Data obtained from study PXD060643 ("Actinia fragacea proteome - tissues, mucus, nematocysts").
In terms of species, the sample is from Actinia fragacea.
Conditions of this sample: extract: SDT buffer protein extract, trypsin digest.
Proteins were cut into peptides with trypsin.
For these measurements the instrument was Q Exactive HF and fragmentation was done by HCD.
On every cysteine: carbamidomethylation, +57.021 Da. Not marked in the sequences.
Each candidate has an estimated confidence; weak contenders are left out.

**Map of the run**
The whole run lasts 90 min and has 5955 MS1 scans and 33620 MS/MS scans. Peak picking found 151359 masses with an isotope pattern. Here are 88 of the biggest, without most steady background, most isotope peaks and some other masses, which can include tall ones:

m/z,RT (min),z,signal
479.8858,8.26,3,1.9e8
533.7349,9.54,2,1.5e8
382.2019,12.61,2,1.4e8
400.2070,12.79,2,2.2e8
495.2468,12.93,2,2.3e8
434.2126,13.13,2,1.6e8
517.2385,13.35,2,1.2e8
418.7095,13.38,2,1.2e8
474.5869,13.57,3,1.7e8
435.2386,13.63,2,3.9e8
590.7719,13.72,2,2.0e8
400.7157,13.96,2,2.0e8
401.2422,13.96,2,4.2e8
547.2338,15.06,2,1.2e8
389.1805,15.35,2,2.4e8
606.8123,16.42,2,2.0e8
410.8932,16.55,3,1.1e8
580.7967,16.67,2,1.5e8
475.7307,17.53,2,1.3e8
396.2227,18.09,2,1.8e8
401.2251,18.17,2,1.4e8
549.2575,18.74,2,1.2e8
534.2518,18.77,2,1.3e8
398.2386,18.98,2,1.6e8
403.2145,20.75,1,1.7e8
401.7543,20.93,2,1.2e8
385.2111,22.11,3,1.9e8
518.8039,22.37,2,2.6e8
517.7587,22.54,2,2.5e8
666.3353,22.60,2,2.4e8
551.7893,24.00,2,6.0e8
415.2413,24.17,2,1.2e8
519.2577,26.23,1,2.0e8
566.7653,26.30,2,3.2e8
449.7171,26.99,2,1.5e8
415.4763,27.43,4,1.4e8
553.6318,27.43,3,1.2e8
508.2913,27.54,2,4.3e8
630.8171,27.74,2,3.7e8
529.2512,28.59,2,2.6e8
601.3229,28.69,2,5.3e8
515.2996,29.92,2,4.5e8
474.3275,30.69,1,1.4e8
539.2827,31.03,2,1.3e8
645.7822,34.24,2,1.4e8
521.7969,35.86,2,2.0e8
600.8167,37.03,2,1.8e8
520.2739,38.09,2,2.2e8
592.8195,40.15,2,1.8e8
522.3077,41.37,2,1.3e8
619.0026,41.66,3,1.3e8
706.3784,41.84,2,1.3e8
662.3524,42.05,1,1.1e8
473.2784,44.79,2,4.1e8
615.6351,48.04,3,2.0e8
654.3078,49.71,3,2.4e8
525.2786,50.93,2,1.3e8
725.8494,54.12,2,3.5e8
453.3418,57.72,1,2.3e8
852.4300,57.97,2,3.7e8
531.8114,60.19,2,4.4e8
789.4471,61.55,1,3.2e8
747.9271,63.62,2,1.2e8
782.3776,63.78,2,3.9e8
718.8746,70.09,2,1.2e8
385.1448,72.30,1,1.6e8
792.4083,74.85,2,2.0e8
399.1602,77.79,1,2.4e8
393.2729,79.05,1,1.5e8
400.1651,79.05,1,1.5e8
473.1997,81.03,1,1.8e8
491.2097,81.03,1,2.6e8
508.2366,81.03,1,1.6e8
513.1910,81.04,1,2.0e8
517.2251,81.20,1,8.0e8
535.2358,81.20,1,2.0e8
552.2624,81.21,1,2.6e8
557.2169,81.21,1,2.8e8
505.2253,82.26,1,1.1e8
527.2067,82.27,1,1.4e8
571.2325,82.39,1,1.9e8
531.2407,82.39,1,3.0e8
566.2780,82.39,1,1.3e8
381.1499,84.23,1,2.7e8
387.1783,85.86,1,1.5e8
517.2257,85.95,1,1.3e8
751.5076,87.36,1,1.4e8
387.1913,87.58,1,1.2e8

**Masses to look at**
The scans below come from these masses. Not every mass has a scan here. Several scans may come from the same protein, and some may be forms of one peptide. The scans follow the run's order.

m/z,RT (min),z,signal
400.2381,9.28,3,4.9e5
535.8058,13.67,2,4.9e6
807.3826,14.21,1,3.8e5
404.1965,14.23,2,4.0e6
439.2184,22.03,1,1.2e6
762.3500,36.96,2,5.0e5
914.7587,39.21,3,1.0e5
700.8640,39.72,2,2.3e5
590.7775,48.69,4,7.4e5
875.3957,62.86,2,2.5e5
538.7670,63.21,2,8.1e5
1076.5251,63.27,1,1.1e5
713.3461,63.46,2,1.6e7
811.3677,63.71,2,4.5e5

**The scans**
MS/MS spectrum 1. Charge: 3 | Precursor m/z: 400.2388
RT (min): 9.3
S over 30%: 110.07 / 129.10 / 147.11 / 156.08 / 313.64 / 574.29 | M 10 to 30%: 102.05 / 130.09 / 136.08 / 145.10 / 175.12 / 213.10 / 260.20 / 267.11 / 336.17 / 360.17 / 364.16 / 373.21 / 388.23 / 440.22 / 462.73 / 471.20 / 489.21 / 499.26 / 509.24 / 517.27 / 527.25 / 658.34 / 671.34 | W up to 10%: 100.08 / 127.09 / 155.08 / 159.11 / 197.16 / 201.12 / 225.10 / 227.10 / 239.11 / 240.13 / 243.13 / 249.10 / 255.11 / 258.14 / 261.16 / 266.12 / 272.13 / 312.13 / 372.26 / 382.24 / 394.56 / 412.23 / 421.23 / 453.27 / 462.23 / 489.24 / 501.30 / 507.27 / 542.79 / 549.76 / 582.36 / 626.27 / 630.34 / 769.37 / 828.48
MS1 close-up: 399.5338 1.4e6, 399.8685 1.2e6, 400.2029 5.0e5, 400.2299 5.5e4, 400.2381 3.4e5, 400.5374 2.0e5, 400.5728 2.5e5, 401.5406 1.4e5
First choice: KIEVVEKPEK, 90%
From: peptidylprolyl isomerase (LOC116294251, A0A6P8HPY9, Actinia tenebrosa)
Labelled peaks: 102.05 (imm E) | 129.10 (y1-H2O) | 130.09 (y1-NH3) | 147.11 (y1) | 258.14 (y2-H2O) | 373.21 (y3) | 394.56 (prec-NH3+++) | 453.27 (b4-NH3) | 501.30 (y4) | 630.34 (y5) | 828.48 (y7)

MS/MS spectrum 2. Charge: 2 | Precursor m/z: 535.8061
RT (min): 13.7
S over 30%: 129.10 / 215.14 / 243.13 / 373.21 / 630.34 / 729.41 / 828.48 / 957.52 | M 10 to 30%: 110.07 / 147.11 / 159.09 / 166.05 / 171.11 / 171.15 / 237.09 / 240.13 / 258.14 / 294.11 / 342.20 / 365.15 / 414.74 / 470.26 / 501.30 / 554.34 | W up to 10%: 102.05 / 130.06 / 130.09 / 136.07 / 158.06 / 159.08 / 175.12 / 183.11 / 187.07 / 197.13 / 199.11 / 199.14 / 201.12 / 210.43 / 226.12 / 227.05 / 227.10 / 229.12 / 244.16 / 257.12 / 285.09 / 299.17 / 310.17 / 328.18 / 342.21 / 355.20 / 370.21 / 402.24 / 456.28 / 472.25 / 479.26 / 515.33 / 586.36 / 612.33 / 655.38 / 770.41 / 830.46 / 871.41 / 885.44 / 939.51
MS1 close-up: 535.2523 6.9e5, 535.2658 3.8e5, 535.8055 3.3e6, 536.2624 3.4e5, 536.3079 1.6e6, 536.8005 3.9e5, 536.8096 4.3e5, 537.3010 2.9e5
Relative to scan 1, the neutral mass is about 128.10 Da lighter. The peaks in common include scan 1's y1, y3, y4, y5 and y7.
First choice: IEVVEKPEK, 99%
From: peptidylprolyl isomerase (LOC116294251, A0A6P8HPY9, Actinia tenebrosa)
Labelled peaks: 102.05 (imm E) | 129.10 (y1-H2O) | 130.09 (y1-NH3) | 147.11 (y1) | 171.15 (int(VV-CO)) | 199.11 (int(PE-CO)) | 199.14 (int(VV)) | 201.12 (int(EV-CO)) | 215.14 (a2) | 227.10 (int(PE)) | 229.12 (int(EV)) | 243.13 (b2) | 258.14 (y2-H2O) | 310.17 (int(EVV-H2O)) | 328.18 (int(EVV)) | 342.20 (b3) | 355.20 (y3-H2O) | 373.21 (y3) | 414.74 (y7++) | 456.28 (int(VVEK)) | 470.26 (y8-H2O++) | 479.26 (y8++) | 501.30 (y4) | 612.33 (y5-H2O) | 630.34 (y5) | 729.41 (y6) | 828.48 (y7) | 939.51 (y8-H2O) | 957.52 (y8)

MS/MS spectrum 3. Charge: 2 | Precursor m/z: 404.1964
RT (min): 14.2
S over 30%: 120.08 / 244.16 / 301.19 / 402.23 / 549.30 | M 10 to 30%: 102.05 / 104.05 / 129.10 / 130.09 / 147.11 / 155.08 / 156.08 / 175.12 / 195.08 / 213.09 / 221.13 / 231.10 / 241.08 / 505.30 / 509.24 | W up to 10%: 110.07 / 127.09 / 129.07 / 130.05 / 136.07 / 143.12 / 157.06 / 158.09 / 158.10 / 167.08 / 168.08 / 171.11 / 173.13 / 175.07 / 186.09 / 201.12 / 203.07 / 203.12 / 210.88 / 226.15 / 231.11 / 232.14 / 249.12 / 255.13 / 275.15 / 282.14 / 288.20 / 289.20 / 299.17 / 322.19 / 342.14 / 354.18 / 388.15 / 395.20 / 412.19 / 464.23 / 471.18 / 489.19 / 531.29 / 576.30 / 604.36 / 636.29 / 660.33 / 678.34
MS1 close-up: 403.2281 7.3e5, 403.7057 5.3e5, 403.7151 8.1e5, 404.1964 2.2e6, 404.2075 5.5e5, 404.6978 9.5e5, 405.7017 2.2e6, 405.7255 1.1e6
First choice: EEFTGPK, 99%
From: peptidylprolyl isomerase (LOC116294251, A0A6P8HPY9, Actinia tenebrosa)
Labelled peaks: 102.05 (a1) | 120.08 (imm F) | 127.09 (int(GP-CO)) | 129.10 (y1-H2O) | 130.09 (y1-NH3) | 147.11 (y1) | 155.08 (int(GP)) | 221.13 (int(FT-CO)) | 226.15 (y2-H2O) | 231.10 (a2) | 231.11 (int(FT-H2O)) | 241.08 (b2-H2O) | 244.16 (y2) | 249.12 (int(FT)) | 275.15 (y5++) | 301.19 (y3) | 388.15 (b3-H2O) | 402.23 (y4) | 489.19 (b4-H2O) | 531.29 (y5-H2O) | 549.30 (y5) | 660.33 (y6-H2O) | 678.34 (y6)

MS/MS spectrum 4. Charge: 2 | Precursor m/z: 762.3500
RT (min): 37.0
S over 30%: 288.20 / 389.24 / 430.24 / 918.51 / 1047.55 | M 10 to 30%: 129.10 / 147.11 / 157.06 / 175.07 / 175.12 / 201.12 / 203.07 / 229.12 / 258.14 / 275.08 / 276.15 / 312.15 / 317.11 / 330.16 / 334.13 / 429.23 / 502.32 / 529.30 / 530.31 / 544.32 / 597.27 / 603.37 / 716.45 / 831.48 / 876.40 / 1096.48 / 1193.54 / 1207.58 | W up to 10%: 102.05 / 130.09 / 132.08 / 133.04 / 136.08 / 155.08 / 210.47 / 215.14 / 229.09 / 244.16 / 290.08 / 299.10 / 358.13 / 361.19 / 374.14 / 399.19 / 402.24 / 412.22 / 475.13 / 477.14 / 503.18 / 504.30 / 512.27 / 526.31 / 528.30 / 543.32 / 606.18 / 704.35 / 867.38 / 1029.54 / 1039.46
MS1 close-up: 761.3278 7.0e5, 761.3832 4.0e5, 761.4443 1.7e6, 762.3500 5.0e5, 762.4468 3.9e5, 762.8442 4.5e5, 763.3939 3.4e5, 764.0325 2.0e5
First choice: SDNCESDITIIEK, 99%
From: Myosin-3-like (LOC116298278, A0A6P8I4X8, Actinia tenebrosa)
Labelled peaks: 102.05 (imm E) | 129.10 (y1-H2O) | 130.09 (y1-NH3) | 133.04 (imm C(cam)) | 147.11 (y1) | 175.07 (a2) | 203.07 (b2) | 258.14 (y2-H2O) | 276.15 (y2) | 299.10 (b3-H2O) | 312.15 (int(DIT-H2O)) | 317.11 (b3) | 330.16 (int(DIT)) | 389.24 (y3) | 477.14 (b4) | 502.32 (y4) | 603.37 (y5) | 606.18 (b5) | 716.45 (y6) | 831.48 (y7) | 918.51 (y8) | 1029.54 (y9-H2O) | 1047.55 (y9) | 1207.58 (y10)

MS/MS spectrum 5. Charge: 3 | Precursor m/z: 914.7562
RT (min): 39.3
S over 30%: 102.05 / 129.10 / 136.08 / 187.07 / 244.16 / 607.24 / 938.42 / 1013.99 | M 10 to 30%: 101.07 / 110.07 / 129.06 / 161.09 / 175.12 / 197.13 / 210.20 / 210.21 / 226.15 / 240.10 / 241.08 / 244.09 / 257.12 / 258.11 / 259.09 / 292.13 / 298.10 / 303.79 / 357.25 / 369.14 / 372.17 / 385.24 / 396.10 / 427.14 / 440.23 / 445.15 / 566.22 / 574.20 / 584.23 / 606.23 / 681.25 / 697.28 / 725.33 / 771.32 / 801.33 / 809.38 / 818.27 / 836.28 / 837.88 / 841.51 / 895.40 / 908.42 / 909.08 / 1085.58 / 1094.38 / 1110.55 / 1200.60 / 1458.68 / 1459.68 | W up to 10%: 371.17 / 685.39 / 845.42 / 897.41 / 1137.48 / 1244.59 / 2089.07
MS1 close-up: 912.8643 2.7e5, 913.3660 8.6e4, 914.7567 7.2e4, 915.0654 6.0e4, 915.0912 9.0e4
First choice: QQENTNPDEVKEEDDEAQTALLPK at M+1, 80%
From: IQ and ubiquitin-like domain-containing protein (LOC116287510, A0A6P8H360, Actinia tenebrosa), if the peptide is right
Labelled peaks: 101.07 (a1) | 102.05 (imm E) | 129.10 (y1-H2O) | 226.15 (y2-H2O) | 240.10 (b2-NH3) | 244.16 (y2) | 257.12 (b2) | 357.25 (y3) | 369.14 (b3-NH3) | 584.23 (b5-NH3) | 697.28 (b6-H2O) | 841.51 (y8) | 908.42 (prec-H2O+++) | 1013.99 (y18++) | 1085.58 (y10) | 1137.48 (b10-H2O) | 1200.60 (y11) | 1458.68 (y13) | 1459.68 (y13 iso1)

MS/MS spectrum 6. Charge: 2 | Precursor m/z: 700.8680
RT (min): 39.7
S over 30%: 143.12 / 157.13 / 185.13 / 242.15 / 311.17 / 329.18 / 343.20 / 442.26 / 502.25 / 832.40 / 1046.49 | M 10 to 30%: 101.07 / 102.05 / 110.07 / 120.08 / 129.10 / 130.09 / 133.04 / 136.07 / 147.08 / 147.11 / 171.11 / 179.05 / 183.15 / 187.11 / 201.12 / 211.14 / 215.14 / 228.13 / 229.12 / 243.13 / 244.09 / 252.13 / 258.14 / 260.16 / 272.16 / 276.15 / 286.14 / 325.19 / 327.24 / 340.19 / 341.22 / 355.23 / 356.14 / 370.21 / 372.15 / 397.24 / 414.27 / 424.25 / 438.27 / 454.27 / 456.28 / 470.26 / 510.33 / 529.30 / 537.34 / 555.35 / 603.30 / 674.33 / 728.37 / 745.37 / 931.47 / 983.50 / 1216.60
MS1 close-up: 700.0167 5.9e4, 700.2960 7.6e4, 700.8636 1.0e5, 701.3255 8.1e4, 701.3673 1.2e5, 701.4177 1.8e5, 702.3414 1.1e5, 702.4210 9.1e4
First choice: AIGIDVSAATPEEK, 99%
From: PH domain-containing protein DDB_G0267786-like (LOC116298227, A0A6P8IC33, Actinia tenebrosa)
Labelled peaks: 102.05 (imm E) | 129.10 (y1-H2O) | 130.09 (y1-NH3) | 143.12 (int(IG-CO)) | 147.11 (y1) | 157.13 (a2) | 171.11 (int(IG)) | 185.13 (b2) | 187.11 (int(VS)) | 201.12 (int(ID-CO)) | 229.12 (int(ID)) | 242.15 (b3) | 258.14 (y2-H2O) | 276.15 (y2) | 286.14 (int(GID)) | 327.24 (a4) | 329.18 (int(VSAA)) | 355.23 (b4) | 356.14 (int(PEE)) | 442.26 (a5) | 470.26 (b5) | 502.25 (y4) | 603.30 (y5) | 674.33 (y6) | 745.37 (y7) | 832.40 (y8) | 931.47 (y9) | 1046.49 (y10) | 1216.60 (y12)

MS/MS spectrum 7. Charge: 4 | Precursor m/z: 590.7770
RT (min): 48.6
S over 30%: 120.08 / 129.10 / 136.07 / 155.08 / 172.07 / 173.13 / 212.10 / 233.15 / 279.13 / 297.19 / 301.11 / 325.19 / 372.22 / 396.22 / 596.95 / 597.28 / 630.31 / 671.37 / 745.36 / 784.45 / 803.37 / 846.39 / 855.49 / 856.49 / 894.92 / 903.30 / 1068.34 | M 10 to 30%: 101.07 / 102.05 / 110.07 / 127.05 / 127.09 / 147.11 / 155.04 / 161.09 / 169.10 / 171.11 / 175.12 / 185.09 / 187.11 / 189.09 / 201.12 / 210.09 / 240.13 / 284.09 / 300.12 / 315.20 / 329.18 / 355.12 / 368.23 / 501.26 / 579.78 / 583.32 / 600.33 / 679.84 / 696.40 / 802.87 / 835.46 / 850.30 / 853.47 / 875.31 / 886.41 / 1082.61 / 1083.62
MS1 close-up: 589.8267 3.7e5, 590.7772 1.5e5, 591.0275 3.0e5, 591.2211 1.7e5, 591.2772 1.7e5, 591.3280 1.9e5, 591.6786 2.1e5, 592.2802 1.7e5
First choice: GNEASLPSDMVTHFDADEIRR, 99%
From: Calcineurin subunit B type 1 (LOC116295216, A0A6P8HR40, Actinia tenebrosa)
Labelled peaks: 102.05 (imm E) | 110.07 (imm H) | 120.08 (imm F) | 155.04 (b2-NH3) | 172.07 (b2) | 175.12 (y1) | 284.09 (b3-NH3) | 300.12 (int(PSD)) | 301.11 (b3) | 355.12 (b4-NH3) | 579.78 (y9++) | 596.95 (y15+++) | 597.28 (y15+++ iso1) | 630.31 (y10++) | 679.84 (y11++) | 745.36 (y12++) | 802.87 (y13++) | 803.37 (y13++ iso1) | 846.39 (y14++) | 886.41 (y15-NH3++) | 894.92 (y15++)

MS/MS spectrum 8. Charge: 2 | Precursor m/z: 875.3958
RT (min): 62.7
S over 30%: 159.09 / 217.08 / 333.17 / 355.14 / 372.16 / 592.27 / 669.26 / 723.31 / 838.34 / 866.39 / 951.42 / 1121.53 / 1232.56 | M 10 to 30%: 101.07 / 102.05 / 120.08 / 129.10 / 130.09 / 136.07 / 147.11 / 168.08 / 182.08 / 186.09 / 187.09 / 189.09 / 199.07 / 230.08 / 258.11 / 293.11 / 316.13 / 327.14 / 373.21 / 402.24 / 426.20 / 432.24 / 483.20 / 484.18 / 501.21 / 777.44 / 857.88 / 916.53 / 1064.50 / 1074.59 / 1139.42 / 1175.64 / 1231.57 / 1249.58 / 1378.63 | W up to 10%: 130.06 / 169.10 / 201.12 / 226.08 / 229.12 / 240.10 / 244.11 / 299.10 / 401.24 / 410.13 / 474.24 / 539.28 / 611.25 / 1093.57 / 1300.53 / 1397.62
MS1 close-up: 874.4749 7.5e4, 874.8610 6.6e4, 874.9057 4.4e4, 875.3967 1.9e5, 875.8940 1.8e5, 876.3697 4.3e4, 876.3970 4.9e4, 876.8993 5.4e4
First choice: QGWEQGLLDMCVGEK, 99%
From: peptidylprolyl isomerase (LOC116294251, A0A6P8HPY9, Actinia tenebrosa)
Labelled peaks: 101.07 (a1) | 102.05 (imm E) | 129.10 (y1-H2O) | 130.09 (y1-NH3) | 147.11 (y1) | 159.09 (imm W) | 168.08 (b2-H2O) | 186.09 (b2) | 201.12 (int(LD-CO)) | 229.12 (int(LD)) | 240.10 (int(EQ-H2O)) | 244.11 (int(GW)) | 258.11 (int(EQ)) | 316.13 (int(WE)) | 333.17 (y3) | 355.14 (b3-NH3) | 372.16 (b3) | 432.24 (y4) | 483.20 (b4-H2O) | 484.18 (b4-NH3) | 501.21 (b4) | 592.27 (y5) | 611.25 (b5-H2O) | 669.26 (b6-NH3) | 723.31 (y6) | 838.34 (y7) | 866.39 (prec-H2O++) | 951.42 (y8) | 1064.50 (y9) | 1121.53 (y10) | 1231.57 (y11-H2O) | 1232.56 (y11-NH3) | 1249.58 (y11) | 1300.53 (b11-H2O) | 1378.63 (y12)

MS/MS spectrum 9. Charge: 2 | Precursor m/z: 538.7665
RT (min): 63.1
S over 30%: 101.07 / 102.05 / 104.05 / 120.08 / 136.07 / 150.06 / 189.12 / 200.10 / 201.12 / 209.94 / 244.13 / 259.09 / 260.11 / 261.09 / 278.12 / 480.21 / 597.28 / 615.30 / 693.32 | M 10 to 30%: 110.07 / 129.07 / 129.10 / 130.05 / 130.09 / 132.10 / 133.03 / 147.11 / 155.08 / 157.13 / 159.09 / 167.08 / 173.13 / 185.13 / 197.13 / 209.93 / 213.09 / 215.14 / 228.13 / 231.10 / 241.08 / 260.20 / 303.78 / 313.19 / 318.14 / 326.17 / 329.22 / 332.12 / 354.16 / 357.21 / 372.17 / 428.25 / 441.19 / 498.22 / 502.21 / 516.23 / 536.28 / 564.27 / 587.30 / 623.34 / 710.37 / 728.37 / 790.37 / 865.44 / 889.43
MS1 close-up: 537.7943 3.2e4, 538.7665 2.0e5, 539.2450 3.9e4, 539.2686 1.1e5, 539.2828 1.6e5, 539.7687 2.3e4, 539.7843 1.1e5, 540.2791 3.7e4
First choice: EEISGVLAQM, 99%
From: 60S ribosomal protein L36 (LOC116291596, A0A6P8HDY7, Actinia tenebrosa)
Labelled peaks: 101.07 (imm Q) | 102.05 (a1) | 104.05 (imm M) | 150.06 (y1) | 231.10 (a2) | 241.08 (b2-H2O) | 244.13 (int(SGV)) | 259.09 (b2) | 260.11 (y2-H2O) | 261.09 (y2-NH3) | 278.12 (y2) | 313.19 (int(LAQ)) | 332.12 (y3-NH3) | 354.16 (b3-H2O) | 357.21 (int(ISGV)) | 372.17 (b3) | 441.19 (b4-H2O) | 498.22 (b5-H2O) | 516.23 (b5) | 587.30 (a6) | 597.28 (b6-H2O) | 615.30 (b6) | 710.37 (b7-H2O)

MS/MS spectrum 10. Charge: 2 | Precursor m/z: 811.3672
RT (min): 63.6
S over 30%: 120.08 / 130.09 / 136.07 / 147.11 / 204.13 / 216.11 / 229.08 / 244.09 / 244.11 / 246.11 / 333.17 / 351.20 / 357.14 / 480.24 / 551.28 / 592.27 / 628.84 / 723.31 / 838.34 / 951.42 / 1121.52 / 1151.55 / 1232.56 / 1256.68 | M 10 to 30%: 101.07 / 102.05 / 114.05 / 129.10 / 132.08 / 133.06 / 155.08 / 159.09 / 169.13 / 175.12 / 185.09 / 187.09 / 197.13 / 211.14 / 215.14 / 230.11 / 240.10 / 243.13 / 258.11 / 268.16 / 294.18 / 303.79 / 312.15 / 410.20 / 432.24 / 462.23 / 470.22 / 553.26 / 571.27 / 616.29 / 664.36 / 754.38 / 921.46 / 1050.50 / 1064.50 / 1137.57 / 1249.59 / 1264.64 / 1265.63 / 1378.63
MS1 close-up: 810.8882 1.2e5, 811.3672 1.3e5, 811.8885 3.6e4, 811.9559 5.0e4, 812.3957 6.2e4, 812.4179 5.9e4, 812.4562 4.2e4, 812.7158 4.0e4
Against scan 8, the neutral mass is about 128.06 Da lighter. The peaks in common include scan 8's y5, y6, y7, y8, y9, y10, y11 and y12. Shifted by that mass: that scan's b3 to 244.11 (b2 here).
First choice: GWEQGLLDMCVGEK, 99%
From: peptidylprolyl isomerase (LOC116294251, A0A6P8HPY9, Actinia tenebrosa)
Labelled peaks: 101.07 (imm Q) | 102.05 (imm E) | 129.10 (y1-H2O) | 130.09 (y1-NH3) | 147.11 (y1) | 159.09 (imm W) | 216.11 (a2) | 244.11 (b2) | 333.17 (y3) | 432.24 (y4) | 592.27 (y5) | 616.29 (y11-H2O++) | 723.31 (y6) | 838.34 (y7) | 951.42 (y8) | 1064.50 (y9) | 1121.52 (y10) | 1232.56 (y11-NH3) | 1249.59 (y11) | 1378.63 (y12)

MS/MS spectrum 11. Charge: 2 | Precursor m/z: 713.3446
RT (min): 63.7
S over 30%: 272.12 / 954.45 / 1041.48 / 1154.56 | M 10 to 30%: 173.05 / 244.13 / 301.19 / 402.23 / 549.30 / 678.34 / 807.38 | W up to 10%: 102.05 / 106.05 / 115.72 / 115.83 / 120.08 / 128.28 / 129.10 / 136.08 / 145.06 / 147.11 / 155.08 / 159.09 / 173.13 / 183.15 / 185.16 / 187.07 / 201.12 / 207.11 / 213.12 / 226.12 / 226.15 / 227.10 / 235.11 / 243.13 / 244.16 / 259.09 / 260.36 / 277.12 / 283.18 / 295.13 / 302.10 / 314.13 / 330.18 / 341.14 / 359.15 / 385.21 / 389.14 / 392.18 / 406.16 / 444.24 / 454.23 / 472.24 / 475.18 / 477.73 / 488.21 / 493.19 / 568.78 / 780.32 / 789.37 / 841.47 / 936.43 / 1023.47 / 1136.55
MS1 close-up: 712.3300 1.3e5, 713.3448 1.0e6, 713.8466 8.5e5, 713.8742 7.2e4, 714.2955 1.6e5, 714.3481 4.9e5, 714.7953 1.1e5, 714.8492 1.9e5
Against scan 3, this peptide measures about 618.30 Da heavier. Shared peaks include that scan's y1, y2, y3, y4, y5 and y6.
First choice: DGVISFEEFTGPK, 99%
From: peptidylprolyl isomerase (LOC116294251, A0A6P8HPY9, Actinia tenebrosa)
Labelled peaks: 102.05 (imm E) | 120.08 (imm F) | 129.10 (y1-H2O) | 145.06 (a2) | 147.11 (y1) | 155.08 (int(GP)) | 173.05 (b2) | 173.13 (int(IS-CO)) | 201.12 (int(IS)) | 207.11 (int(SF-CO)) | 226.15 (y2-H2O) | 235.11 (int(SF)) | 244.13 (a3) | 244.16 (y2) | 259.09 (int(EE)) | 272.12 (b3) | 277.12 (int(FE)) | 283.18 (y3-H2O) | 301.19 (y3) | 385.21 (b4) | 402.23 (y4) | 406.16 (int(FEE)) | 444.24 (a5) | 454.23 (b5-H2O) | 472.24 (b5) | 477.73 (y8++) | 493.19 (int(SFEE)) | 549.30 (y5) | 568.78 (y10-H2O++) | 678.34 (y6) | 789.37 (y7-H2O) | 807.38 (y7) | 936.43 (y8-H2O) | 954.45 (y8) | 1023.47 (y9-H2O) | 1041.48 (y9) | 1136.55 (y10-H2O) | 1154.56 (y10)

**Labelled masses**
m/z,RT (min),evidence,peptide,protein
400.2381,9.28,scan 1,KIEVVEKPEK,peptidylprolyl isomerase (A0A6P8HPY9)
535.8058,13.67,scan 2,IEVVEKPEK,peptidylprolyl isomerase (A0A6P8HPY9)
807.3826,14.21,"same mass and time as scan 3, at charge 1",EEFTGPK,peptidylprolyl isomerase (A0A6P8HPY9)
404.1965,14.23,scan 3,EEFTGPK,peptidylprolyl isomerase (A0A6P8HPY9)
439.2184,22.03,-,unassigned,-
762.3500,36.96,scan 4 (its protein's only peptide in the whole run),SDNCESDITIIEK,Myosin-3-like (A0A6P8I4X8) (rests on one peptide)
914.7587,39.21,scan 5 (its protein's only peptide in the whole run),QQENTNPDEVKEEDDEAQTALLPK at M+1 (uncertain),"IQ and ubiquitin-like domain-containing protein (A0A6P8H360), if the peptide is right (rests on one peptide)"
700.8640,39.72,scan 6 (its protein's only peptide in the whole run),AIGIDVSAATPEEK,PH domain-containing protein DDB_G0267786-like (A0A6P8IC33) (rests on one peptide)
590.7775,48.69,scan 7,GNEASLPSDMVTHFDADEIRR,Calcineurin subunit B type 1 (A0A6P8HR40)
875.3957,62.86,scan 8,QGWEQGLLDMCVGEK,peptidylprolyl isomerase (A0A6P8HPY9)
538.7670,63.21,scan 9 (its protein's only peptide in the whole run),EEISGVLAQM,60S ribosomal protein L36 (A0A6P8HDY7) (rests on one peptide)
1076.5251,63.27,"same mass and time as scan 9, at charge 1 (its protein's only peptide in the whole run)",EEISGVLAQM,60S ribosomal protein L36 (A0A6P8HDY7) (rests on one peptide)
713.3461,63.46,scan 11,DGVISFEEFTGPK,peptidylprolyl isomerase (A0A6P8HPY9)
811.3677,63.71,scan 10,GWEQGLLDMCVGEK,peptidylprolyl isomerase (A0A6P8HPY9)

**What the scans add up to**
- Scans 1, 2, 3, 8, 10 and 11: 6 peptides of peptidylprolyl isomerase (LOC116294251, A0A6P8HPY9, Actinia tenebrosa). These scans cover residues 27-36, 82-96 and 192-204 of its 208 residues.